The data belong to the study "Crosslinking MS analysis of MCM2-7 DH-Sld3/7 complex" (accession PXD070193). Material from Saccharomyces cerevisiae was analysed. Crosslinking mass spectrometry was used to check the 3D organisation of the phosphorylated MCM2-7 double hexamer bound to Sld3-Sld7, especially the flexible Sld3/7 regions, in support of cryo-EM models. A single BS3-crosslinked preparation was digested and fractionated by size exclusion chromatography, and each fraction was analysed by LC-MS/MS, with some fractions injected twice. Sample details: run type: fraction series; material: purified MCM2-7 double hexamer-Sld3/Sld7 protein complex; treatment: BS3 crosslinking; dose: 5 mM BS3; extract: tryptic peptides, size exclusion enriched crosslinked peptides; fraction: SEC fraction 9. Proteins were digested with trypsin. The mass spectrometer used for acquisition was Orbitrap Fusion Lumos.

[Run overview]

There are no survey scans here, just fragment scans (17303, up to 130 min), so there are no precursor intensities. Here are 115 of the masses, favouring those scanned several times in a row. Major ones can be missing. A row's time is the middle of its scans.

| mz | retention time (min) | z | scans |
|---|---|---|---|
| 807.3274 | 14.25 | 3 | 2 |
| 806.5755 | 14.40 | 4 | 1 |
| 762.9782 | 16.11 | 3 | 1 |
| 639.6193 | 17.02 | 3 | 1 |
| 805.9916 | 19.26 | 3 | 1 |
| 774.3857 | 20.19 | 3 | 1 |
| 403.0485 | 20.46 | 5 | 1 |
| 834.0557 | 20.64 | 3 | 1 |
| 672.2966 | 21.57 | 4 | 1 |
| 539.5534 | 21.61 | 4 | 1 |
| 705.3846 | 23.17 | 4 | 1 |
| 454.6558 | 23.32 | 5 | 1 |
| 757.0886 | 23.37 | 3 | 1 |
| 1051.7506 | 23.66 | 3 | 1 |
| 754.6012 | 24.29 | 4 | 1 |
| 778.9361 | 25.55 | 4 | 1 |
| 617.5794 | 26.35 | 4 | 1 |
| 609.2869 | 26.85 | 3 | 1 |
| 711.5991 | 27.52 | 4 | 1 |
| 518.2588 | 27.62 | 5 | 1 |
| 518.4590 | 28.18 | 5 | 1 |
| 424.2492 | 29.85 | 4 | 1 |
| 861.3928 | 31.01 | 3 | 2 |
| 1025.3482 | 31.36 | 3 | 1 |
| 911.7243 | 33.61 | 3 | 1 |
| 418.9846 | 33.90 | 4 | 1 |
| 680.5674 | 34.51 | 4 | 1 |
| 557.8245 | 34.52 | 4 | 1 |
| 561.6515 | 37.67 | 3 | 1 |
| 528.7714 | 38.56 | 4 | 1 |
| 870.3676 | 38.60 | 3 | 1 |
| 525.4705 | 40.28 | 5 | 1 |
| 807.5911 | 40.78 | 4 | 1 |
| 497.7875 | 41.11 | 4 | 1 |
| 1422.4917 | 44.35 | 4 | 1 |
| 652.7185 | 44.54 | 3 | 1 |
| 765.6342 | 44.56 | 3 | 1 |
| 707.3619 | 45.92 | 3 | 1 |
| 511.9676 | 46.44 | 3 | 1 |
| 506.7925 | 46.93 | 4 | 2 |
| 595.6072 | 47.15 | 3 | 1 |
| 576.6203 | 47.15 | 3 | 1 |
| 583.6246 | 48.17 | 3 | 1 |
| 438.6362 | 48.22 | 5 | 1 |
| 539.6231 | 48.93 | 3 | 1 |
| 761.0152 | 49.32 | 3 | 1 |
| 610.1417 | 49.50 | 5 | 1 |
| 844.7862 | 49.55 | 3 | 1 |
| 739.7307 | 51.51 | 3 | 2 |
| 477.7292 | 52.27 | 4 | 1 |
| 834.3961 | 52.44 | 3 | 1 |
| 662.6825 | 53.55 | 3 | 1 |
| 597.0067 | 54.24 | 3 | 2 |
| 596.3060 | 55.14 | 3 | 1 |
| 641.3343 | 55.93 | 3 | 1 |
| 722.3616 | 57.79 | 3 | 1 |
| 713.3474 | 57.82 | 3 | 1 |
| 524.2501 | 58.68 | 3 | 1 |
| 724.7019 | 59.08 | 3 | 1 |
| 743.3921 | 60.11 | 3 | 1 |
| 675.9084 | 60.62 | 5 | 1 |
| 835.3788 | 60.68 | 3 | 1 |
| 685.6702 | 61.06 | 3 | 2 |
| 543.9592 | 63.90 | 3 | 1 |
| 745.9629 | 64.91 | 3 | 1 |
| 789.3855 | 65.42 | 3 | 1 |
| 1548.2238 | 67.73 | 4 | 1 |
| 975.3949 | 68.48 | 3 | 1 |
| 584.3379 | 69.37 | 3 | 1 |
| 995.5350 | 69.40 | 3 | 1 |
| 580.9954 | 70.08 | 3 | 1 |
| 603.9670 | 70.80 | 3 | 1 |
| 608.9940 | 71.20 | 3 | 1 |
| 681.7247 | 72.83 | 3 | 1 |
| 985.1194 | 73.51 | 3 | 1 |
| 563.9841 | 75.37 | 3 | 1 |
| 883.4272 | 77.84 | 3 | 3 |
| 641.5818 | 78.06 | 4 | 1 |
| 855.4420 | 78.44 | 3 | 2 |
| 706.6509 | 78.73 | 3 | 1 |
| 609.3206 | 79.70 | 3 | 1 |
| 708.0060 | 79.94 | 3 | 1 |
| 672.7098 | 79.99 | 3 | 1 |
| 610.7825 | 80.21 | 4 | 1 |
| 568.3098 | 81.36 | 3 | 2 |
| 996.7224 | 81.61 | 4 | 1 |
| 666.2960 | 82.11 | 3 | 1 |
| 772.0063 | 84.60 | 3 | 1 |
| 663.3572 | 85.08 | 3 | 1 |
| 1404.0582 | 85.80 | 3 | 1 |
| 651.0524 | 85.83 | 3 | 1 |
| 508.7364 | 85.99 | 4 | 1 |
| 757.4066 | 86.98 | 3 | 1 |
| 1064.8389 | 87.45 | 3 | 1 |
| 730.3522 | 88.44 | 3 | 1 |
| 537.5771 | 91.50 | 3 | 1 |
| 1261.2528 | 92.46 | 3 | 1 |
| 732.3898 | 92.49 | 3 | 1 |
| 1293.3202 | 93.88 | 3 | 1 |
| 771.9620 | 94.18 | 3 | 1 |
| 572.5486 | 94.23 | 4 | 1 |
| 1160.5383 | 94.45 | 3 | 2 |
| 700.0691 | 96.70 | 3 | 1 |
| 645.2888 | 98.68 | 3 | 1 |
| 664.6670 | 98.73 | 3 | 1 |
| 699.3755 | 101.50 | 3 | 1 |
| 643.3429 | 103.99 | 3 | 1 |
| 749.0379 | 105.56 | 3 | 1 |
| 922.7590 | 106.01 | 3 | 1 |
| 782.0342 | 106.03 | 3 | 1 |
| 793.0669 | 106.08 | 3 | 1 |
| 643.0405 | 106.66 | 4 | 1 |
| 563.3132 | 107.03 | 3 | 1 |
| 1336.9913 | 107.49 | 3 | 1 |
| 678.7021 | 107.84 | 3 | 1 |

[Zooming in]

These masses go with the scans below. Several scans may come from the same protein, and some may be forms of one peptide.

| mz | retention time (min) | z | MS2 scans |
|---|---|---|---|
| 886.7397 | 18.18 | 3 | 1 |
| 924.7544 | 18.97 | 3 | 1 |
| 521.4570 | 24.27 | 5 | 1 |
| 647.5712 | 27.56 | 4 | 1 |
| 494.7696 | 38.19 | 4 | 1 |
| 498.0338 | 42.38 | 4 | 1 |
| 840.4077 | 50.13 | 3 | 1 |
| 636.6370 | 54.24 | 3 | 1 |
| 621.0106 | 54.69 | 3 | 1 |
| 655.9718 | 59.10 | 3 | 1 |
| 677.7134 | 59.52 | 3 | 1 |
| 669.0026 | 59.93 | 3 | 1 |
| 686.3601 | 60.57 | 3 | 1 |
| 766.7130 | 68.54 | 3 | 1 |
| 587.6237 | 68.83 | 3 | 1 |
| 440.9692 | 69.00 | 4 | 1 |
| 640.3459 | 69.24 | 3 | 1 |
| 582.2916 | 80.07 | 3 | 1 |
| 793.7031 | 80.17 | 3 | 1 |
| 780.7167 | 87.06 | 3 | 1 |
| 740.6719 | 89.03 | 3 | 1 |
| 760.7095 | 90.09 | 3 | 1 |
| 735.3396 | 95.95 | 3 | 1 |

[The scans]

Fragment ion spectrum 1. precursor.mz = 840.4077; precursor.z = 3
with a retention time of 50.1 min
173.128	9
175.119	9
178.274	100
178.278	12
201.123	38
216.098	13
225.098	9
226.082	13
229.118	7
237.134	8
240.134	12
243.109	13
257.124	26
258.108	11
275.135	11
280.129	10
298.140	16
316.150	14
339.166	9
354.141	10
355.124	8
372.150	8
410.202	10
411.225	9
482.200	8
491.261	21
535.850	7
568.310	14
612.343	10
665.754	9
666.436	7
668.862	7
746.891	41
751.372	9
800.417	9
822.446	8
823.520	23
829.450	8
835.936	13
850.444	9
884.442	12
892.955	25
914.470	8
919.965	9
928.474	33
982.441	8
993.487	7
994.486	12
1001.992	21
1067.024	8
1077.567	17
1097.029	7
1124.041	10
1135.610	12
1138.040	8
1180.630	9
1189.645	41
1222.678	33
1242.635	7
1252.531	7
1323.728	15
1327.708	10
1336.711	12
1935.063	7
Best hit: DISIANHVINIHTGNANAM[+15.9949]QNQQ
Match confidence: firm
Not ruled out: -
Protein: Minichromosome maintenance protein 5 (MCM5, P29496)
Peaks accounted for: 201.123 is a2, 928.474 is b18^2+, 257.124 is y2-H2O, 892.955 is b17^2+, 1001.992 is b19^2+, 1077.567 is b10, 298.140 is b3-H2O, 316.150 is b3, 835.936 is b16^2+, 243.109 is int(GNA), 884.442 is b17-NH3^2+, 258.108 is y2-NH3, 275.135 is y2, 1327.708 is b12, 751.372 is b7, 850.444 is b8, 800.417 is b15^2+, 411.225 is b4-H2O, 919.965 is b18-NH3^2+, 822.446 is a8, 372.150 is y3-NH3, 993.487 is b19-NH3^2+, 229.118 is b2

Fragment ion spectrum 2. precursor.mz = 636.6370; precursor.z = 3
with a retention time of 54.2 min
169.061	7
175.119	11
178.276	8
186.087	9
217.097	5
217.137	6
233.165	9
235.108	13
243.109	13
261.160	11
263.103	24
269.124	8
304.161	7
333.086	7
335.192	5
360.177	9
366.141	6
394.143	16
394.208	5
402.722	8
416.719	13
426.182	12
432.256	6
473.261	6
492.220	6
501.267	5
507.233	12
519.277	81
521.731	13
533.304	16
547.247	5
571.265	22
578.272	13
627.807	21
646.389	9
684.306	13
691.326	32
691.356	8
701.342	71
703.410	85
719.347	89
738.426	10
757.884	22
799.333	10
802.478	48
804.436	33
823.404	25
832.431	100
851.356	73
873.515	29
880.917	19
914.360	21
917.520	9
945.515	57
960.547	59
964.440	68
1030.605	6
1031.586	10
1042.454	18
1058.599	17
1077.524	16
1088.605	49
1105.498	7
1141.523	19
Best hit: FDMIFIVKDDHNEER
Match confidence: firm
Not ruled out: -
Protein: Minichromosome maintenance protein 5 (MCM5, P29496)
Peaks accounted for: 701.342 is y11^2+, 823.404 is y13^2+, 263.103 is b2, 571.265 is y9^2+, 757.884 is y12^2+, 627.807 is y10^2+, 914.360 is y7, 880.917 is y14^2+, 1141.523 is y9, 1042.454 is y8, 394.143 is b3, 235.108 is a2, 684.306 is y5, 521.731 is y8^2+, 175.119 is y1, 799.333 is y6, 304.161 is y2, 547.247 is y4
Likely also present: YRGDINILLC[+57.0215]GDPSTSK, 3+, precursor 636.99. Ions: 335.192 is y3, 492.220 is b4, 519.277 is y5, 691.326 is y7, 719.347 is b6, 832.431 is b7, 851.356 is y8, 945.515 is b8, 964.440 is y9, 1058.599 is b9, 1077.524 is y10

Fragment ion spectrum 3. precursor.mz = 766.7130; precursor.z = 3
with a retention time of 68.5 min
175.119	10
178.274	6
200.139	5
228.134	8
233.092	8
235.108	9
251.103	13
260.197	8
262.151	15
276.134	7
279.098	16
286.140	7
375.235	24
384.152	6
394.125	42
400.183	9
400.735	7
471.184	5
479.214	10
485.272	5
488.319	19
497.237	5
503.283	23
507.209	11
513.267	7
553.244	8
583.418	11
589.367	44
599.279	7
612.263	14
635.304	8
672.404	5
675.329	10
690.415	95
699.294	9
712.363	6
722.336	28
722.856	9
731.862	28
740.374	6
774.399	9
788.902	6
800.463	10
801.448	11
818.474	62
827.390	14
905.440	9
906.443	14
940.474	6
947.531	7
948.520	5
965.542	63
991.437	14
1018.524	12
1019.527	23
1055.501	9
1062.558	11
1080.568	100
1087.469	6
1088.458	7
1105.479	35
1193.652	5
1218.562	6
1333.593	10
Best hit: YDDLKSPGDNIDFQTTILSR
Match confidence: firm
Not ruled out: -
Protein: Minichromosome maintenance protein 5 (MCM5, P29496)
Peaks accounted for: 1080.568 is y9, 690.415 is y6, 965.542 is y8, 818.474 is y7, 589.367 is y5, 394.125 is b3, 1105.479 is b10, 722.336 is b6, 731.862 is y13-NH3^2+, 375.235 is y3, 488.319 is y4, 279.098 is b2, 262.151 is y2, 612.263 is int(PGDNID), 991.437 is b9, 251.103 is a2, 507.209 is b4, 1062.558 is y9-H2O, 801.448 is y7-NH3, 1333.593 is b12, 800.463 is y7-H2O, 175.119 is y1, 479.214 is a4, 400.183 is int(GDNI), 228.134 is int(NI), 635.304 is b5, 553.244 is b10^2+, 947.531 is y8-H2O, 1088.458 is b10-NH3, 400.735 is y7-H2O^2+, 276.134 is int(FQ), 740.374 is y13^2+, 384.152 is int(PGDN), 712.363 is y19^3+, 1087.469 is b10-H2O, 788.902 is y14^2+, 1218.562 is b11, 497.237 is int(PGDNI), 200.139 is int(NI-CO), 948.520 is y8-NH3, 1193.652 is y10, 672.404 is y6-H2O

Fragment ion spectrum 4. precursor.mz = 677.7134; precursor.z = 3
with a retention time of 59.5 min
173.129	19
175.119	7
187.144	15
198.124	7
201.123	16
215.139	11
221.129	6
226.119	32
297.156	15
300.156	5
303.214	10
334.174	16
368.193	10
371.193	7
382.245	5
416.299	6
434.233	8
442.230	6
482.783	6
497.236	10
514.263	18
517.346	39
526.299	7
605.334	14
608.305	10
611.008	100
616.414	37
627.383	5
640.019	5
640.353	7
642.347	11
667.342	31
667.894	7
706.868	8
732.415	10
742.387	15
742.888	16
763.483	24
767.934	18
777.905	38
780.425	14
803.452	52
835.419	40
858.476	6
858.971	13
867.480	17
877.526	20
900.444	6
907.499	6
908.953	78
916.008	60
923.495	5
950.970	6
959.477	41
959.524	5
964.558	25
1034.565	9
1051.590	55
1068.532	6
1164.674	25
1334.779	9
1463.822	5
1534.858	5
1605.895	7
Best hit: LSPQAAEK[+42.0106]LSSNFVTIRK
Match confidence: good
Not ruled out: -
Protein: Minichromosome maintenance protein 5 (MCM5, P29496)
Peaks accounted for: 611.008 is y16^3+, 916.008 is y16^2+, 1051.590 is y9, 803.452 is y14^2+, 517.346 is y4, 616.414 is y5, 226.119 is int(PQ), 667.342 is int(PQAAEK[+42.0106]), 964.558 is y8, 1164.674 is y10, 763.483 is y6, 877.526 is y7, 173.129 is a2, 767.934 is y13^2+, 867.480 is y15^2+, 201.123 is b2, 297.156 is int(PQA), 187.144 is int(TI-CO), 858.971 is y15-NH3^2+, 215.139 is int(TI), 497.236 is int(PQAAE), 368.193 is int(PQAA), 732.415 is y12^2+, 303.214 is y2, 1034.565 is y9-NH3, 1334.779 is y11, 434.233 is b8^2+, 640.353 is y17^3+ M+1, 526.299 is y9^2+, 371.193 is int(AEK[+42.0106]), 1605.895 is y14, 667.894 is y11^2+, 198.124 is int(PQ-CO), 858.476 is y15-H2O^2+, 442.230 is int(AAEK[+42.0106]), 482.783 is y8^2+, 416.299 is y3, 907.499 is y16-NH3^2+, 1463.822 is y12, 300.156 is int(EK[+42.0106]), 1534.858 is y13, 640.019 is y17^3+, 382.245 is y6^2+, 959.524 is y17^2+

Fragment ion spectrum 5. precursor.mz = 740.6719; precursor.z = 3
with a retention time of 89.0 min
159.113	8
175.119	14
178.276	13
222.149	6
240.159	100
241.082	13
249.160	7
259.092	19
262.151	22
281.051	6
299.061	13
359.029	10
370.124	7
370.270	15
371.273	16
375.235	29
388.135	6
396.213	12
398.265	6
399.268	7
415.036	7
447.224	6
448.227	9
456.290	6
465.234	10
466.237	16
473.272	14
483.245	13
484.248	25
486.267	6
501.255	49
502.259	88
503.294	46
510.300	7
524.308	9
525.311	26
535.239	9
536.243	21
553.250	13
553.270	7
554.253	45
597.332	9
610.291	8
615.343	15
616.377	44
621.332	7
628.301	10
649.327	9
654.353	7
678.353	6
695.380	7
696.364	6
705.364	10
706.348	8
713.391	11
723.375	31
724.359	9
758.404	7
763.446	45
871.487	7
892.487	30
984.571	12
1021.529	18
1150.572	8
Best hit: SVTM[+15.9949]FTEEEEEEFLQLSR
Match confidence: firm
Not ruled out: -
Protein: Minichromosome maintenance protein 5 (MCM5, P29496)
Peaks accounted for: 502.259 is y8-H2O^2+, 503.294 is y4, 763.446 is y6, 616.377 is y5, 892.487 is y7, 375.235 is y3, 262.151 is y2, 1021.529 is y8, 175.119 is y1, 1150.572 is y9, 159.113 is a2, 370.124 is int(EEE-H2O), 486.267 is y4-NH3, 388.135 is int(EEE)

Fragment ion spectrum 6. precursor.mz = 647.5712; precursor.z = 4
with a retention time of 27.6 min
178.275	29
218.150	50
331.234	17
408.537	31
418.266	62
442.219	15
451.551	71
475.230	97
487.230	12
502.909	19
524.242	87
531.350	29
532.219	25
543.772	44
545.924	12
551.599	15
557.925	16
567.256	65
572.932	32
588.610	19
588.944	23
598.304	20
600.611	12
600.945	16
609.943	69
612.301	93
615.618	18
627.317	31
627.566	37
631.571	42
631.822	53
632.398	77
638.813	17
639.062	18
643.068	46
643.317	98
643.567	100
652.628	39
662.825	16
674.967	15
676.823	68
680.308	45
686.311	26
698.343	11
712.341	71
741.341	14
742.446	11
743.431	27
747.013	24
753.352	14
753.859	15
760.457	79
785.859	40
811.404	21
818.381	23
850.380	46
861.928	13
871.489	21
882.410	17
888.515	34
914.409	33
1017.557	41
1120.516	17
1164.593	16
Best hit: MRDEDRVAIHEAM[+15.9949]EQQTISIAK
Match confidence: fair
Not ruled out: -
Protein: Minichromosome maintenance protein 5 (MCM5, P29496), if the peptide is right
Peaks accounted for: 643.567 is p-NH3^4+ M+1, 643.317 is p-NH3^4+, 475.230 is b12^3+, 612.301 is b10^2+, 524.242 is b13^3+, 760.457 is y7, 632.398 is y6, 451.551 is b11^3+, 712.341 is b12^2+, 609.943 is b15^3+, 676.823 is b11^2+, 567.256 is b14^3+, 418.266 is y4, 631.822 is p-CH4SO^4+ M+1, 218.150 is y2, 850.380 is b14^2+, 643.068 is p-H2O^4+, 543.772 is b9^2+, 631.571 is p-CH4SO^4+, 1017.557 is y9, 785.859 is b13^2+, 652.628 is b16^3+, 888.515 is y8, 914.409 is b15^2+, 408.537 is b10^3+, 531.350 is y5, 743.431 is y7-NH3, 686.311 is b17^3+, 532.219 is b4, 871.489 is y8-NH3, 1120.516 is b19-NH3^2+, 331.234 is y3, 1164.593 is y10, 487.230 is b8^2+, 742.446 is y7-H2O

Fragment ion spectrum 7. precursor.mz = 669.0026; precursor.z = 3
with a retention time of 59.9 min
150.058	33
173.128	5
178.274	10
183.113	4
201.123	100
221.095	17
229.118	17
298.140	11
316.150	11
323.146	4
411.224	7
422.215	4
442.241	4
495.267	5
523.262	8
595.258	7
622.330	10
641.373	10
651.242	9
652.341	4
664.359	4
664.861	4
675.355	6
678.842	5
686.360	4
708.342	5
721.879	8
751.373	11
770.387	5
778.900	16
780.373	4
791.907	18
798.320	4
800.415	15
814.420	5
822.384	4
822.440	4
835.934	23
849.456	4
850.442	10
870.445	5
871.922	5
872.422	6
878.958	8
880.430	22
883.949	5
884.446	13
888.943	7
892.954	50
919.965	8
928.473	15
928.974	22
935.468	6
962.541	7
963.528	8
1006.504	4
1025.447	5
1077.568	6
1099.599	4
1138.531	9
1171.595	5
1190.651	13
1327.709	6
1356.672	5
Relative to scan 1, the neutral mass is about 514.22 Da lighter. Shared peaks include that scan's b7, b8, b10, b12, b15^2+, b16^2+, b17^2+ and b18^2+.
Best hit: DISIANHVINIHTGNANAM
Match confidence: firm
Not ruled out: -
Protein: Minichromosome maintenance protein 5 (MCM5, P29496)
Peaks accounted for: 201.123 is a2, 892.954 is b17^2+, 150.058 is y1, 835.934 is b16^2+, 928.974 is b18^2+ M+1, 880.430 is y17-NH3^2+, 791.907 is b15-NH3^2+, 229.118 is b2, 221.095 is y2, 928.473 is b18^2+, 800.415 is b15^2+, 1190.651 is b11, 884.446 is b17-NH3^2+, 316.150 is b3, 751.373 is b7, 298.140 is b3-H2O, 850.442 is b8, 1138.531 is y11-NH3, 919.965 is b18-NH3^2+, 963.528 is b9, 411.224 is b4-H2O, 888.943 is y17^2+, 1077.568 is b10, 1327.709 is b12, 1025.447 is y10-NH3, 883.949 is b17-H2O^2+, 422.215 is int(ANHV), 664.861 is b12^2+ M+1, 323.146 is int(ANH), 780.373 is y15-NH3^2+, 664.359 is b12^2+, 798.320 is y8-NH3

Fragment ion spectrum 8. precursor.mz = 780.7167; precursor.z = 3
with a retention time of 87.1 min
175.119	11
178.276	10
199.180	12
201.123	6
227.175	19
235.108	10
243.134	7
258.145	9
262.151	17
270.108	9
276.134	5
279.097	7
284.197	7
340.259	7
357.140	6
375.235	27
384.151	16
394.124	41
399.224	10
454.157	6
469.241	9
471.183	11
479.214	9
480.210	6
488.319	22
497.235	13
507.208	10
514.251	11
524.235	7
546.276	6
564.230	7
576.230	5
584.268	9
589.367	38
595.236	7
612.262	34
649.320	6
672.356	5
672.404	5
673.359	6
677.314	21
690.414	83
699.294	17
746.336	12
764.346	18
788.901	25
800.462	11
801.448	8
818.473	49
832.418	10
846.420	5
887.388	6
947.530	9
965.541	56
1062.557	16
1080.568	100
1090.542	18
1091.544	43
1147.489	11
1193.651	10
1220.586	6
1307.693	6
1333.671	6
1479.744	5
Compared with scan 3, the neutral mass is about 42.01 Da heavier. Recurring here: scan 3's y4, y5, y6, y7, y8, y9, y10 and y14^2+. Shifted by that mass: that scan's b5 to 677.314, b6 to 764.346, b10 to 1147.489.
Best hit: YDDLK[+42.0106]SPGDNIDFQTTILSR
Match confidence: good
Not ruled out: -
Protein: Minichromosome maintenance protein 5 (MCM5, P29496)
Peaks accounted for: 1080.568 is y9, 690.414 is y6, 965.541 is y8, 818.473 is y7, 394.124 is b3, 589.367 is y5, 612.262 is int(PGDNID), 375.235 is y3, 788.901 is y14^2+, 488.319 is y4, 677.314 is b5, 227.175 is int(IL), 764.346 is b6, 262.151 is y2, 384.151 is int(PGDN), 1062.557 is y9-H2O, 497.235 is int(PGDNI), 746.336 is b6-H2O, 199.180 is int(IL-CO), 175.119 is y1, 1147.489 is b10, 514.251 is int(DDLK[+42.0106]), 800.462 is y7-H2O, 507.208 is b4, 1193.651 is y10, 399.224 is int(DLK[+42.0106]), 832.418 is y15^2+, 947.530 is y8-H2O, 479.214 is a4, 270.108 is int(PGD), 258.145 is int(K[+42.0106]S), 801.448 is y7-NH3, 279.097 is b2, 284.197 is int(LK[+42.0106]), 649.320 is a5, 1307.693 is y11, 201.123 is int(LS), 357.140 is int(SPGD), 276.134 is int(FQ), 1479.744 is y13, 672.404 is y6-H2O

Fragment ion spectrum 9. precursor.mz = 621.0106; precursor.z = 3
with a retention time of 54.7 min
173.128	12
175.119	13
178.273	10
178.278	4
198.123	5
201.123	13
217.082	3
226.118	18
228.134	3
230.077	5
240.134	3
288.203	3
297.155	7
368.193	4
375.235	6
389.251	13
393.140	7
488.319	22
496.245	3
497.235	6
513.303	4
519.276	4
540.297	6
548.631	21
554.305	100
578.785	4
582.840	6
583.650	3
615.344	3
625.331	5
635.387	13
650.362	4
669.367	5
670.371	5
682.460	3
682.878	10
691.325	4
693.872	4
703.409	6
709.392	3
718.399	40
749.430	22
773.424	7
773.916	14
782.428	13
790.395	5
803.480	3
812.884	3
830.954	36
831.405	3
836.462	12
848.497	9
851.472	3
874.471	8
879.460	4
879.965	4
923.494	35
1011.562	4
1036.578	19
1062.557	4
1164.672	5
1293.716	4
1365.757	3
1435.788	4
Relative to scan 4, this peptide measures about 170.11 Da lighter. Shared peaks include scan 4's b2. Shifted by that mass, divided by the ion's charge: that scan's y11 to 1164.672 (y10 here), y11^2+ to 582.840 (y10^2+ here), y12 to 1293.716 (y11 here), y13^2+ to 682.878 (y12^2+ here), y14 to 1435.788 (y13 here).
Best hit: LSPQAAEKLSSNFVTIR
Match confidence: firm
Not ruled out: -
Protein: Minichromosome maintenance protein 5 (MCM5, P29496)
Peaks accounted for: 554.305 is y15^3+, 718.399 is y13^2+, 830.954 is y15^2+, 923.494 is y8, 749.430 is y6, 488.319 is y4, 1036.578 is y9, 226.118 is int(PQ), 773.916 is y14-NH3^2+, 635.387 is y5, 201.123 is b2, 175.119 is y1, 389.251 is y3, 782.428 is y14^2+, 836.462 is y7, 173.128 is a2, 682.878 is y12^2+, 874.471 is y16^2+, 297.155 is int(PQA), 773.424 is y14-H2O^2+, 497.235 is int(PQAAE), 582.840 is y10^2+, 625.331 is int(PQAAEK), 1164.672 is y10, 198.123 is int(PQ-CO), 1293.716 is y11, 368.193 is int(PQAA), 1435.788 is y13, 709.392 is y13-H2O^2+, 288.203 is y2

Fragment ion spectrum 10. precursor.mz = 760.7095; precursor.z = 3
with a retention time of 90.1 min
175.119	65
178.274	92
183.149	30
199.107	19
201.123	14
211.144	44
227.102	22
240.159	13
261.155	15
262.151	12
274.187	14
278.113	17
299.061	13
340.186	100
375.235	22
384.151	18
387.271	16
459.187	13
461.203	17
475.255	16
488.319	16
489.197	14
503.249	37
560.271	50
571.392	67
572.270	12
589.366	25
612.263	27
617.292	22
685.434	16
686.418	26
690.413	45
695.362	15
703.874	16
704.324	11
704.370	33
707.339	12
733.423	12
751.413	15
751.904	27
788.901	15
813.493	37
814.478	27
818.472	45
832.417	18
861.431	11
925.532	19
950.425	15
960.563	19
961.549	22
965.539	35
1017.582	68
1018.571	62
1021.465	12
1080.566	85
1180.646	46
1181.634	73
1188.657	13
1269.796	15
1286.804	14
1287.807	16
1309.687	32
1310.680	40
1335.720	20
Best hit: YD[-18.0106]DLKSPGDNIDFQTTILSR
Match confidence: tentative
Not ruled out: YDD[-18.0106]LKSPGDNIDFQTTILSR (tentative)
The fragments leave the site open.
Protein: Minichromosome maintenance protein 5 (MCM5, P29496), if the peptide is right
Fragments explained for the leading candidate: 1080.566 is y9, 175.119 is y1, 818.472 is y7, 690.413 is y6, 965.539 is y8, 612.263 is int(PGDNID), 589.366 is y5, 617.292 is b5, 375.235 is y3, 384.151 is int(PGDN), 832.417 is y15^2+, 461.203 is a4, 488.319 is y4, 788.901 is y14^2+, 489.197 is b4, 262.151 is y2, 704.324 is b6

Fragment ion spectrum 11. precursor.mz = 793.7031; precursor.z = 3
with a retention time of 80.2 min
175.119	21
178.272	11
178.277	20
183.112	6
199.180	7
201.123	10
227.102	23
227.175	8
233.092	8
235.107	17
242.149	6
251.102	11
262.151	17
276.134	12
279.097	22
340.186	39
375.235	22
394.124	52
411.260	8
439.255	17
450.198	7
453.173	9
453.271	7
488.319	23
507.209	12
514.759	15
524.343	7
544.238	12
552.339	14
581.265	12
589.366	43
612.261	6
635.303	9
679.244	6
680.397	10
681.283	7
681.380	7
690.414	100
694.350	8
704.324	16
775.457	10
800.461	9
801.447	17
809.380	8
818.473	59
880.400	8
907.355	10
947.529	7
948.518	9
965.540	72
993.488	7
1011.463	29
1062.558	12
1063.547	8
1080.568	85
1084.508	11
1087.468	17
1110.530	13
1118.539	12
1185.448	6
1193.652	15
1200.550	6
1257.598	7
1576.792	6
Best hit: YDDLKS[+79.9663]PGDNIDFQTTILSR isolated at M+1
Match confidence: firm
Not ruled out: -
Protein: Minichromosome maintenance protein 5 (MCM5, P29496)
Peaks accounted for: 690.414 is y6, 1080.568 is y9, 965.540 is y8, 818.473 is y7, 394.124 is b3, 589.366 is y5, 488.319 is y4, 375.235 is y3, 279.097 is b2, 175.119 is y1, 1087.468 is b10-H3PO4, 262.151 is y2, 801.447 is y7-NH3, 704.324 is b6-H3PO4, 1193.652 is y10, 276.134 is int(FQ), 1062.558 is y9-H2O, 544.238 is b10-H3PO4^2+, 507.209 is b4, 251.102 is a2, 201.123 is int(LS), 635.303 is b5, 800.461 is y7-H2O, 948.518 is y8-NH3, 1063.547 is y9-NH3, 227.175 is int(IL), 947.529 is y8-H2O, 199.180 is int(IL-CO), 1185.448 is b10, 1576.792 is y14, 612.261 is int(PGDNID), 183.112 is int(LS-H2O), 1200.550 is b11-H3PO4

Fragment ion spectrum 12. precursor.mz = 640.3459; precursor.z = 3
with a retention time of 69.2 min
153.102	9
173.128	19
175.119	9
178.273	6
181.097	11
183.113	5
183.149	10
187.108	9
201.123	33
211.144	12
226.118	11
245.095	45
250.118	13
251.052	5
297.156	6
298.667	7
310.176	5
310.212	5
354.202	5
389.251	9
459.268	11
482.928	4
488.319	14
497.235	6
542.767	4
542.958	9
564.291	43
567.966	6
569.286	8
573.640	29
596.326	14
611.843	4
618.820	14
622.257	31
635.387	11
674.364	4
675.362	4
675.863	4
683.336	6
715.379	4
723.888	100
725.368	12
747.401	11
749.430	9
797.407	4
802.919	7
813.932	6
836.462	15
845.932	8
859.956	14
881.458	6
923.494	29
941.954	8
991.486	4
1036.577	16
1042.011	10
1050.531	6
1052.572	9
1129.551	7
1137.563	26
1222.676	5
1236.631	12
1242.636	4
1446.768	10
Relative to scan 9, the neutral mass is about 58.01 Da heavier. Recurring here: scan 9's y1, y3, y4, y5, y6, y7, y8 and y9. Moved by the same mass, divided by the ion's charge: that scan's y10 to 1222.676, y10^2+ to 611.843, y13^2+ to 747.401, y15^2+ to 859.956, y15^3+ to 573.640.
Best hit: LSPQAAEK[+58.0055]LSSNFVTIR
Match confidence: fair
Not ruled out: -
Protein: Minichromosome maintenance protein 5 (MCM5, P29496), if the peptide is right
Peaks accounted for: 201.123 is b2, 573.640 is y15^3+, 923.494 is y8, 173.128 is a2, 1036.577 is y9, 836.462 is y7, 488.319 is y4, 859.956 is y15^2+, 635.387 is y5, 747.401 is y13^2+, 389.251 is y3, 749.430 is y6, 175.119 is y1, 802.919 is y14-NH3^2+, 683.336 is int(PQAAEK[+58.0055]), 497.235 is int(PQAAE), 297.156 is int(PQA), 1222.676 is y10, 183.113 is b2-H2O, 611.843 is y10^2+

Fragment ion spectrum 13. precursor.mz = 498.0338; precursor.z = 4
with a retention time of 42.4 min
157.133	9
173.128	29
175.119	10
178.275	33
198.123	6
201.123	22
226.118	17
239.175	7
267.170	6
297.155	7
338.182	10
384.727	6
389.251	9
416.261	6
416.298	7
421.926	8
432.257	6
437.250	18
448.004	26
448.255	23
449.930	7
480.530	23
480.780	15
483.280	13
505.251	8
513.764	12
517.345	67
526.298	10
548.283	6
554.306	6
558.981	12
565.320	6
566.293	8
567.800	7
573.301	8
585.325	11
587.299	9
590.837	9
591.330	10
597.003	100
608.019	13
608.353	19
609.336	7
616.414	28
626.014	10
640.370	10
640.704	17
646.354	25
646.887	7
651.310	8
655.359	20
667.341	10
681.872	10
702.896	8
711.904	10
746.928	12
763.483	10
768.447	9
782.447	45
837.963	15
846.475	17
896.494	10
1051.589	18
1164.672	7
Relative to scan 4, the neutral mass is about 42.01 Da lighter. Recurring here: that scan's b2, y3, y4, y5, y6, y9, y9^2+ and y10. Moved by the same mass, divided by the ion's charge: scan 4's y11^2+ to 646.887, y13^2+ to 746.928, y14^2+ to 782.447, y15^2+ to 846.475, y16^3+ to 597.003.
Best hit: LSPQAAEKLSSNFVTIRK
Match confidence: firm
Not ruled out: -
Protein: Minichromosome maintenance protein 5 (MCM5, P29496)
Peaks accounted for: 597.003 is y16^3+, 517.345 is y4, 782.447 is y14^2+, 173.128 is a2, 616.414 is y5, 448.004 is y16^4+, 448.255 is y16^4+ M+1, 201.123 is b2, 1051.589 is y9, 226.118 is int(PQ), 846.475 is y15^2+, 837.963 is y15-NH3^2+, 746.928 is y13^2+, 763.483 is y6, 626.014 is y17^3+, 526.298 is y9^2+, 702.896 is y12-NH3^2+, 416.298 is y3, 297.155 is int(PQA), 646.887 is y11^2+, 1164.672 is y10, 198.123 is int(PQ-CO), 548.283 is b11-NH3^2+

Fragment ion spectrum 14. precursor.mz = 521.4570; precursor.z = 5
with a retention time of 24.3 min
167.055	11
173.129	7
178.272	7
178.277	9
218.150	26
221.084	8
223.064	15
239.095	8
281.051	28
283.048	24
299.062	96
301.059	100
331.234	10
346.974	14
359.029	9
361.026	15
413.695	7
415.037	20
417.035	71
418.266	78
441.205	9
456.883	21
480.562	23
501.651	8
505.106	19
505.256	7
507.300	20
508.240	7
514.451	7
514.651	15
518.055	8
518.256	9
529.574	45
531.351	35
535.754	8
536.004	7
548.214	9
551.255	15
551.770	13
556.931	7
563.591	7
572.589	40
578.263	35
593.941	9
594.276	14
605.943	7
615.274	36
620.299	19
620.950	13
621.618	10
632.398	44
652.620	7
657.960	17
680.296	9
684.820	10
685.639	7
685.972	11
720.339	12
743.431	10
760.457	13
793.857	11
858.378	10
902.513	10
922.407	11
Best hit: M[+15.9949]RDEDRVAIHEAM[+15.9949]EQQTISIAK
Match confidence: firm
Not ruled out: -
Protein: Minichromosome maintenance protein 5 (MCM5, P29496)
Peaks accounted for: 418.266 is y4, 529.574 is b13^3+, 632.398 is y6, 572.589 is b14^3+, 615.274 is b15^3+, 531.351 is y5, 218.150 is y2, 480.562 is b12^3+, 456.883 is b11^3+, 620.299 is b10^2+, 657.960 is b16^3+, 760.457 is y7, 551.770 is b9^2+, 720.339 is b12^2+, 793.857 is b13^2+, 922.407 is b15^2+, 858.378 is b14^2+, 684.820 is b11^2+, 331.234 is y3, 743.431 is y7-NH3, 548.214 is b4, 518.256 is p-NH3^5+ M+1, 518.055 is p-NH3^5+

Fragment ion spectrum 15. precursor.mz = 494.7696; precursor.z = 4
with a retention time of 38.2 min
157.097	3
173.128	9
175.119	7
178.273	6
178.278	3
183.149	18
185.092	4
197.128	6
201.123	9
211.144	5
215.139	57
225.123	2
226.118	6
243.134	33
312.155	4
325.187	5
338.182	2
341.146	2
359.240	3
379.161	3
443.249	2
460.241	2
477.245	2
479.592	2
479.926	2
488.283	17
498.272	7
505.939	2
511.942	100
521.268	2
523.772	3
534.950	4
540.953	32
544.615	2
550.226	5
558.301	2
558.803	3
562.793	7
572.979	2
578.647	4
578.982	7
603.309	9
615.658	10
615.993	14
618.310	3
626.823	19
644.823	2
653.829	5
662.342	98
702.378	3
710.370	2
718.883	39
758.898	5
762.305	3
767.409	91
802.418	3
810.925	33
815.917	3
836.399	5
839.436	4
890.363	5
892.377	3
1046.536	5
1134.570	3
Best hit: LELSPIAQERHVDEAIR
Match confidence: firm
Not ruled out: -
Protein: Minichromosome maintenance protein 5 (MCM5, P29496)
Peaks accounted for: 511.942 is y13^3+, 662.342 is y11^2+, 767.409 is y13^2+, 215.139 is a2, 718.883 is y12^2+, 810.925 is y14^2+, 243.134 is b2, 540.953 is y14^3+, 626.823 is y10^2+, 183.149 is int(PI-CO), 488.283 is y4, 173.128 is int(LS-CO), 603.309 is y5, 201.123 is int(LS), 498.272 is y8^2+, 562.793 is y9^2+, 175.119 is y1, 578.982 is y15^3+ M+1, 758.898 is y13-NH3^2+, 653.829 is y11-NH3^2+, 211.144 is int(PI), 578.647 is y15^3+, 185.092 is int(SP), 839.436 is y7, 359.240 is y3, 618.310 is y10-NH3^2+, 157.097 is int(SP-CO), 702.378 is y6, 802.418 is y14-NH3^2+, 443.249 is b4, 710.370 is y12-NH3^2+, 225.123 is b2-H2O, 479.926 is y12^3+ M+1, 479.592 is y12^3+

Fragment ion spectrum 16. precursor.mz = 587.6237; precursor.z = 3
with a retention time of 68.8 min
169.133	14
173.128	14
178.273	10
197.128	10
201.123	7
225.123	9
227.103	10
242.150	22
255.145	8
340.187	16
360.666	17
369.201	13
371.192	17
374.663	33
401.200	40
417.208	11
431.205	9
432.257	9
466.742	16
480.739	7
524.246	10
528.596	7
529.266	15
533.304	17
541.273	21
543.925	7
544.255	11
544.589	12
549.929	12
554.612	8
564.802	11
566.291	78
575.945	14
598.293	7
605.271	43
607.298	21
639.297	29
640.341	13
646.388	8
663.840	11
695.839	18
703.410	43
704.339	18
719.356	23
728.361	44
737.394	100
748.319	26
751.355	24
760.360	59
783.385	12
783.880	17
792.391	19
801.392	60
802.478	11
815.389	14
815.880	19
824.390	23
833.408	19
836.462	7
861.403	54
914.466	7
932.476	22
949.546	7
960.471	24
Best hit: LQEIPELVPVGEM[+15.9949]PR + a calcium ion in place of two protons (+37.947 Da) (site open)
Match confidence: good
Not ruled out: -
Protein: Minichromosome maintenance protein 5 (MCM5, P29496)
Peaks accounted for: 737.394 is y7-CH4SO, 566.291 is p-CH4SO^3+, 801.392 is y7, 760.360 is y13^2+, 861.403 is b7, 728.361 is y13-CH4SO^2+, 605.271 is y5, 401.200 is y7^2+, 639.297 is y11^2+, 748.319 is b6, 751.355 is y13-H2O^2+, 960.471 is b8, 824.390 is y14^2+, 932.476 is a8, 242.150 is b2, 607.298 is y11-CH4SO^2+, 541.273 is y5-CH4SO, 792.391 is y14-CH4SO^2+, 815.880 is y14-NH3^2+, 833.408 is a7, 695.839 is y12^2+, 704.339 is y6, 371.192 is b3, 340.187 is int(EIP), 815.389 is y14-H2O^2+, 369.201 is y7-CH4SO^2+, 640.341 is y6-CH4SO, 783.385 is y7-H2O, 549.929 is y14^3+, 663.840 is y12-CH4SO^2+, 225.123 is b2-NH3, 255.145 is y2-NH3, 836.462 is y8-CH4SO, 949.546 is y9-CH4SO

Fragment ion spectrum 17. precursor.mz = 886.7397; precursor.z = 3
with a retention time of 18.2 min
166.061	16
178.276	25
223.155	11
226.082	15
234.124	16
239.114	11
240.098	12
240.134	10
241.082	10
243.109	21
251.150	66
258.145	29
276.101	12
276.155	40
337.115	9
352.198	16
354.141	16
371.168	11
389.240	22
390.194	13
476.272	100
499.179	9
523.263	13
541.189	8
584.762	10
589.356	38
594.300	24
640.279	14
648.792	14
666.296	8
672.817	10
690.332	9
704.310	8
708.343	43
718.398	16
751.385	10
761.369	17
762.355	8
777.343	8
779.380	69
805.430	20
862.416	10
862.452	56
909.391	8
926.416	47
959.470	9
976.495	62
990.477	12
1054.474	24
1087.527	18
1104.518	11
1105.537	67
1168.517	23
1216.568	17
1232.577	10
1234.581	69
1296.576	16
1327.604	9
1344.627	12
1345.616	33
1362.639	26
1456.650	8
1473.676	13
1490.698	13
Best hit: IHTGNANAM[+15.9949]QNQQEENGSEISIEK
Match confidence: firm
Not ruled out: -
Protein: Minichromosome maintenance protein 5 (MCM5, P29496)
Peaks accounted for: 476.272 is y4, 1234.581 is y11, 779.380 is b8, 1105.537 is y10, 251.150 is b2, 976.495 is y9, 862.452 is y8, 926.416 is b9, 708.343 is b7, 276.155 is y2, 589.356 is y5, 1345.616 is y12-NH3, 258.145 is y2-H2O, 1362.639 is y12, 594.300 is b6, 1054.474 is b10, 1168.517 is b11, 389.240 is y3, 243.109 is int(QN), 805.430 is y7, 1087.527 is y10-H2O, 761.369 is b8-H2O, 1216.568 is y11-H2O, 1296.576 is b12, 718.398 is y6, 352.198 is b3, 648.792 is b12^2+, 640.279 is b12-NH3^2+, 523.263 is b5, 390.194 is b8^2+, 1490.698 is y13, 1473.676 is y13-NH3, 276.101 is int(M[+15.9949]Q), 1344.627 is y12-H2O, 990.477 is b10-CH4SO, 223.155 is a2, 371.168 is int(QNQ), 239.114 is int(HT), 1104.518 is b11-CH4SO, 584.762 is b11^2+, 751.385 is a8, 1232.577 is b12-CH4SO, 862.416 is b9-CH4SO, 672.817 is y12-H2O^2+, 690.332 is b7-H2O, 959.470 is y9-NH3, 909.391 is b9-NH3, 762.355 is b8-NH3, 777.343 is b14^2+, 704.310 is b13-NH3^2+

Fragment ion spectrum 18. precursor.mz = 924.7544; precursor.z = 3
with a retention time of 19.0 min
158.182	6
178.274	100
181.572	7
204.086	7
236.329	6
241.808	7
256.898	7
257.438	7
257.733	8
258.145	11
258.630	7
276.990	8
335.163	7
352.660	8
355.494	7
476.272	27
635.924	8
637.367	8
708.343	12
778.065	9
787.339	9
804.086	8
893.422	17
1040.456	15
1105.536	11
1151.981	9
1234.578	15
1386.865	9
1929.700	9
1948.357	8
Compared with scan 17, this peptide measures about 114.04 Da heavier. The peaks in common include that scan's y4, y10 and y11. Moved by the same mass: scan 17's b6 to 708.343 (b7 here), b8 to 893.422 (b9 here), b9 to 1040.456 (b10 here).
Best hit: NIHTGNANAM[+15.9949]QNQQEENGSEISIEK
Match confidence: good
Not ruled out: -
Protein: Minichromosome maintenance protein 5 (MCM5, P29496)
Peaks accounted for: 476.272 is y4, 893.422 is b9, 1234.578 is y11, 1040.456 is b10, 708.343 is b7, 1105.536 is y10, 258.145 is y2-H2O

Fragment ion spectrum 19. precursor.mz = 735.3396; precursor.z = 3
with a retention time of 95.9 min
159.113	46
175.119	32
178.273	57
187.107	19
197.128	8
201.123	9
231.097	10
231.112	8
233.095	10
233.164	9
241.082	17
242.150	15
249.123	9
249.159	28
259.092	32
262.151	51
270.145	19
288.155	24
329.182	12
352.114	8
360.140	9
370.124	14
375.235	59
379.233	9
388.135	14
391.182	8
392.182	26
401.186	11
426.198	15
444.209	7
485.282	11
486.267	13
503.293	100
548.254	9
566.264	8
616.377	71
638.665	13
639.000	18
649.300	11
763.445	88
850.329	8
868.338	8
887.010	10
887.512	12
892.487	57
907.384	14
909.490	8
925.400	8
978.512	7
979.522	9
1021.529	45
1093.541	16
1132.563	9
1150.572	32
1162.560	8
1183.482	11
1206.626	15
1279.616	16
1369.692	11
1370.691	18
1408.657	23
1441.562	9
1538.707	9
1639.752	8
Against scan 5, the neutral mass is about 16.00 Da lighter. Shared peaks include that scan's y2, y3, y4, y5, y6, y7, y8 and y9.
Best hit: SVTMFTEEEEEEFLQLSR
Match confidence: firm
Not ruled out: -
Protein: Minichromosome maintenance protein 5 (MCM5, P29496)
Peaks accounted for: 503.293 is y4, 763.445 is y6, 616.377 is y5, 375.235 is y3, 892.487 is y7, 262.151 is y2, 159.113 is a2, 1021.529 is y8, 175.119 is y1, 1150.572 is y9, 259.092 is int(EE), 288.155 is b3, 1408.657 is y11, 187.107 is b2, 270.145 is b3-H2O, 241.082 is int(EE-H2O), 1279.616 is y10, 242.150 is int(LQ), 388.135 is int(EEE), 370.124 is int(EEE-H2O), 907.384 is b8-H2O, 486.267 is y4-NH3, 329.182 is int(QLS), 649.300 is b6-H2O, 485.282 is y4-H2O, 401.186 is b4-H2O, 1183.482 is b10, 233.095 is int(TM), 231.097 is int(TE), 360.140 is int(TEE), 1132.563 is y9-H2O, 1441.562 is b12, 249.123 is int(FT), 201.123 is int(VT), 548.254 is b5-H2O, 925.400 is b8, 231.112 is int(FT-H2O), 566.264 is b5

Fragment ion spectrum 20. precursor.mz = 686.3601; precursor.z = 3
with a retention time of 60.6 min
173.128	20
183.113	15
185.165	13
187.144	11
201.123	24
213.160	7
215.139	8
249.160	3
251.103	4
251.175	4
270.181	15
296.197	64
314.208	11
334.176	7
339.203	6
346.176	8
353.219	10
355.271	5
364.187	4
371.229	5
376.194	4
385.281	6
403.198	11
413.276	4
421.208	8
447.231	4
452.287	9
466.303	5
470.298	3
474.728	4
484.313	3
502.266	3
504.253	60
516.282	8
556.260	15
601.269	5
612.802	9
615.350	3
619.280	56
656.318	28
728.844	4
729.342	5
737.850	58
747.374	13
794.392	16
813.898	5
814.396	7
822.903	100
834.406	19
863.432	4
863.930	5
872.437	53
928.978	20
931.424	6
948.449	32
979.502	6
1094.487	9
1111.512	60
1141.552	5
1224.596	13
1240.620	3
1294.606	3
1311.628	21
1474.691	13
Best hit: VTIVGIYSIYNSKN[+0.9840]GAGSGR
Match confidence: firm
Not ruled out: -
Protein: Minichromosome maintenance protein 5 (MCM5, P29496)
Peaks accounted for: 822.903 is y16^2+, 296.197 is b3-H2O, 1111.512 is y11, 504.253 is y6, 737.850 is y14^2+, 619.280 is y7, 872.437 is y17^2+, 948.449 is y10, 656.318 is y13^2+, 201.123 is b2, 1311.628 is y13, 928.978 is y18^2+, 173.128 is a2, 834.406 is y9, 794.392 is y15^2+, 183.113 is b2-H2O, 270.181 is int(IVG), 556.260 is y11^2+, 185.165 is int(IV-CO), 1224.596 is y12, 1474.691 is y14, 747.374 is y8, 314.208 is b3, 187.144 is int(TI-CO), 1094.487 is y11-NH3, 612.802 is y12^2+, 452.287 is b5-H2O, 421.208 is int(GIYS), 215.139 is int(TI), 346.176 is int(IYS-H2O), 814.396 is y16-NH3^2+, 334.176 is int(GIY), 213.160 is int(IV), 931.424 is y10-NH3, 979.502 is y19^2+, 385.281 is a4, 813.898 is y16-H2O^2+, 371.229 is int(TIVG), 729.342 is y14-NH3^2+, 601.269 is y7-H2O, 863.930 is y17-NH3^2+, 251.103 is int(YS), 728.844 is y14-H2O^2+, 474.728 is y10^2+, 364.187 is int(IYS), 376.194 is y4, 413.276 is b4, 447.231 is y5, 863.432 is y17-H2O^2+, 1294.606 is y13-NH3, 470.298 is b5

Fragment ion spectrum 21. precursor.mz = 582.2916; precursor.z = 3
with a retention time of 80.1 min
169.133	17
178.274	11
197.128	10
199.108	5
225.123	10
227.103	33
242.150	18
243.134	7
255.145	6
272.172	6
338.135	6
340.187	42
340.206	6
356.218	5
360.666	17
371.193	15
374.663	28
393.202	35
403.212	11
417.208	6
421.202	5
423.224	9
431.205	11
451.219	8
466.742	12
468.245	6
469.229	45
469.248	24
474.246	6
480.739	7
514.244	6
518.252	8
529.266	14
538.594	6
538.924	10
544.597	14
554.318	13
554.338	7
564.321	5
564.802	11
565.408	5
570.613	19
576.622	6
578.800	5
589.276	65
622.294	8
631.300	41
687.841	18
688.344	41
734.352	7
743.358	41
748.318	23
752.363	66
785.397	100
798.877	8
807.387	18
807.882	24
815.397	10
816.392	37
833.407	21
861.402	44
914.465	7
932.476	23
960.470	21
Relative to scan 16, the neutral mass is about 16.00 Da lighter. The peaks in common include scan 16's b2, b3, b6, b7 and b8. Shifted by that mass, divided by the ion's charge: scan 16's y5 to 589.276, y6 to 688.344, y7 to 785.397, y7^2+ to 393.202, y11^2+ to 631.300.
Best hit: LQEIPELVPVGEMPR with a calcium ion in place of two protons (+37.947 Da) (unlocalised)
Match confidence: good
Not ruled out: -
Protein: Minichromosome maintenance protein 5 (MCM5, P29496)
Peaks accounted for: 785.397 is y7, 752.363 is y13^2+, 589.276 is y5, 861.402 is b7, 340.187 is int(EIP), 743.358 is y13-H2O^2+, 631.300 is y11^2+, 688.344 is y6, 816.392 is y14^2+, 393.202 is y7^2+, 807.882 is y14-NH3^2+, 932.476 is a8, 748.318 is b6, 960.470 is b8, 833.407 is a7, 687.841 is y12^2+, 242.150 is b2, 807.387 is y14-H2O^2+, 169.133 is int(VP-CO), 371.193 is b3, 544.597 is y14^3+, 403.212 is y3, 225.123 is b2-NH3, 197.128 is int(VP), 622.294 is y11-H2O^2+, 243.134 is int(EI), 255.145 is y2-NH3, 468.245 is int(QEIP), 272.172 is y2, 514.244 is y4-H2O, 576.622 is p-NH3^3+

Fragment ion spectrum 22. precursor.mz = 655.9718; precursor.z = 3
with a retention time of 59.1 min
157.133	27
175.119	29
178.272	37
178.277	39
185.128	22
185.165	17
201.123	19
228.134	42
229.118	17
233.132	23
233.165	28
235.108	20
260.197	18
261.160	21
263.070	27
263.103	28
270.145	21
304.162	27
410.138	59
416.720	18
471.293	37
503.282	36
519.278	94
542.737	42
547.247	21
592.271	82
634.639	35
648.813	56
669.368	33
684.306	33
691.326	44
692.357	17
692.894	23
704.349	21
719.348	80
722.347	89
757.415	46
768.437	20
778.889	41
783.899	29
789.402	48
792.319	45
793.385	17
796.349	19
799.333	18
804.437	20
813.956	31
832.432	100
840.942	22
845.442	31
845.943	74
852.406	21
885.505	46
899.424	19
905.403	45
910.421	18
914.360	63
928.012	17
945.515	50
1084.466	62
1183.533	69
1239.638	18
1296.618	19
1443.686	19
Against scan 2, the neutral mass is about 58.00 Da heavier. Shared peaks include that scan's b2, y1, y2, y4, y5, y6 and y7. Moved by the same mass, divided by the ion's charge: that scan's y13^2+ to 852.406.
Best hit: FDM[+15.9949]IFIVK[+42.0106]DDHNEER
Match confidence: good
Not ruled out: -
Protein: Minichromosome maintenance protein 5 (MCM5, P29496)
Peaks accounted for: 722.347 is y11^2+, 592.271 is y9^2+, 1183.533 is y9, 914.360 is y7, 1084.466 is y8, 410.138 is b3, 648.813 is y10^2+, 542.737 is y8^2+, 778.889 is y12^2+, 634.639 is p-CH4SO^3+, 684.306 is y5, 175.119 is y1, 263.103 is b2, 304.162 is y2, 852.406 is y13^2+, 547.247 is y4, 235.108 is a2, 1443.686 is y11, 1296.618 is y10, 799.333 is y6

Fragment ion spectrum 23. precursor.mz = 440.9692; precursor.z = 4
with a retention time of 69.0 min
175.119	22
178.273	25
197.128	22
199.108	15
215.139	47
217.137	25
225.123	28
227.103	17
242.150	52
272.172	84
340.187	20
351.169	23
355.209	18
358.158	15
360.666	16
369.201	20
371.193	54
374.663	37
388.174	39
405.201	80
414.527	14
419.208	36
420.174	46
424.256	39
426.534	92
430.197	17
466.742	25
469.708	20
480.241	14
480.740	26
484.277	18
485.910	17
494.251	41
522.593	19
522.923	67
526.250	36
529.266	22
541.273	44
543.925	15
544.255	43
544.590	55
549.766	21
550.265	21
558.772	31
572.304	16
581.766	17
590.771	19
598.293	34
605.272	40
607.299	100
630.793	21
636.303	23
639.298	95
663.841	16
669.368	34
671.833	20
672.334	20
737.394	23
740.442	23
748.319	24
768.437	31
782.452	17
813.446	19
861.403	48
The same neutral mass as scan 16, in a different charge state and at about the same time. The peaks in common include that scan's b2, b3, b6, b7, y5 and y11^2+.
Best hit: LQEIPELVPVGEM[+15.9949]PR plus a calcium ion in place of two protons (+37.947 Da), site not determined
Match confidence: good
Not ruled out: -
Protein: Minichromosome maintenance protein 5 (MCM5, P29496)
Peaks accounted for: 607.299 is y11-CH4SO^2+, 639.298 is y11^2+, 272.172 is y2, 371.193 is b3, 242.150 is b2, 861.403 is b7, 541.273 is y5-CH4SO, 605.272 is y5, 419.208 is y3, 558.772 is y10-CH4SO^2+, 225.123 is b2-NH3, 748.319 is b6, 737.394 is y7-CH4SO, 175.119 is y1, 340.187 is int(EIP), 590.771 is y10^2+, 355.209 is y3-CH4SO, 484.277 is b4, 581.766 is y10-H2O^2+

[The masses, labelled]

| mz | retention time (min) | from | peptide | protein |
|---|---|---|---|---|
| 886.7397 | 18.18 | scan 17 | IHTGNANAM[+15.9949]QNQQEENGSEISIEK | MCM5 |
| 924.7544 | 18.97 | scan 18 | NIHTGNANAM[+15.9949]QNQQEENGSEISIEK | MCM5 |
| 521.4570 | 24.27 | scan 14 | M[+15.9949]RDEDRVAIHEAM[+15.9949]EQQTISIAK | MCM5 |
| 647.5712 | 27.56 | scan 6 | MRDEDRVAIHEAM[+15.9949]EQQTISIAK (uncertain) | MCM5, if the peptide is right |
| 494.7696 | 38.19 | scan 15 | LELSPIAQERHVDEAIR | MCM5 |
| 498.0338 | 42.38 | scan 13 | LSPQAAEKLSSNFVTIRK | MCM5 |
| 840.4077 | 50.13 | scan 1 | DISIANHVINIHTGNANAM[+15.9949]QNQQ | MCM5 |
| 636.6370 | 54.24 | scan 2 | FDMIFIVKDDHNEER | MCM5 |
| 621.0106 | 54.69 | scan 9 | LSPQAAEKLSSNFVTIR | MCM5 |
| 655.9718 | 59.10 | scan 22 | FDM[+15.9949]IFIVK[+42.0106]DDHNEER | MCM5 |
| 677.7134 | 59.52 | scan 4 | LSPQAAEK[+42.0106]LSSNFVTIRK | MCM5 |
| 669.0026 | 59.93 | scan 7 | DISIANHVINIHTGNANAM | MCM5 |
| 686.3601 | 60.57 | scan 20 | VTIVGIYSIYNSKN[+0.9840]GAGSGR | MCM5 |
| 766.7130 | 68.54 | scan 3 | YDDLKSPGDNIDFQTTILSR | MCM5 |
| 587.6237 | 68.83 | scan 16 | LQEIPELVPVGEM[+15.9949]PR plus a calcium ion in place of two protons (+37.947 Da), site not determined | MCM5 |
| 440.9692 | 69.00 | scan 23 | LQEIPELVPVGEM[+15.9949]PR + a calcium ion in place of two protons (+37.947 Da) (site open) | MCM5 |
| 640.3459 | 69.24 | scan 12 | LSPQAAEK[+58.0055]LSSNFVTIR (uncertain) | MCM5, if the peptide is right |
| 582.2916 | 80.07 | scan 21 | LQEIPELVPVGEMPR plus a calcium ion in place of two protons (+37.947 Da), site not determined | MCM5 |
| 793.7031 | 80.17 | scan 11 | YDDLKS[+79.9663]PGDNIDFQTTILSR isolated at M+1 | MCM5 |
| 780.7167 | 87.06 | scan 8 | YDDLK[+42.0106]SPGDNIDFQTTILSR | MCM5 |
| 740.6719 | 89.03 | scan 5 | SVTM[+15.9949]FTEEEEEEFLQLSR | MCM5 |
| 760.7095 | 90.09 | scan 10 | YD[-18.0106]DLKSPGDNIDFQTTILSR (only a guess) | MCM5, if the peptide is right |
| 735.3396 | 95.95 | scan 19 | SVTMFTEEEEEEFLQLSR | MCM5 |

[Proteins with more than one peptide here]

- Scans 1, 2, 3, 4, 5, 7, 8, 9, 11, 13, 14, 15, 16, 17, 18, 19, 20, 21, 22 and 23: 13 peptides of Minichromosome maintenance protein 5 (MCM5, P29496). These scans cover residues 258-272, 292-311, 345-362, 485-506, 530-598, 614-631 and 666-682 of its 775 residues. Scans 6, 10 and 12 may belong here too.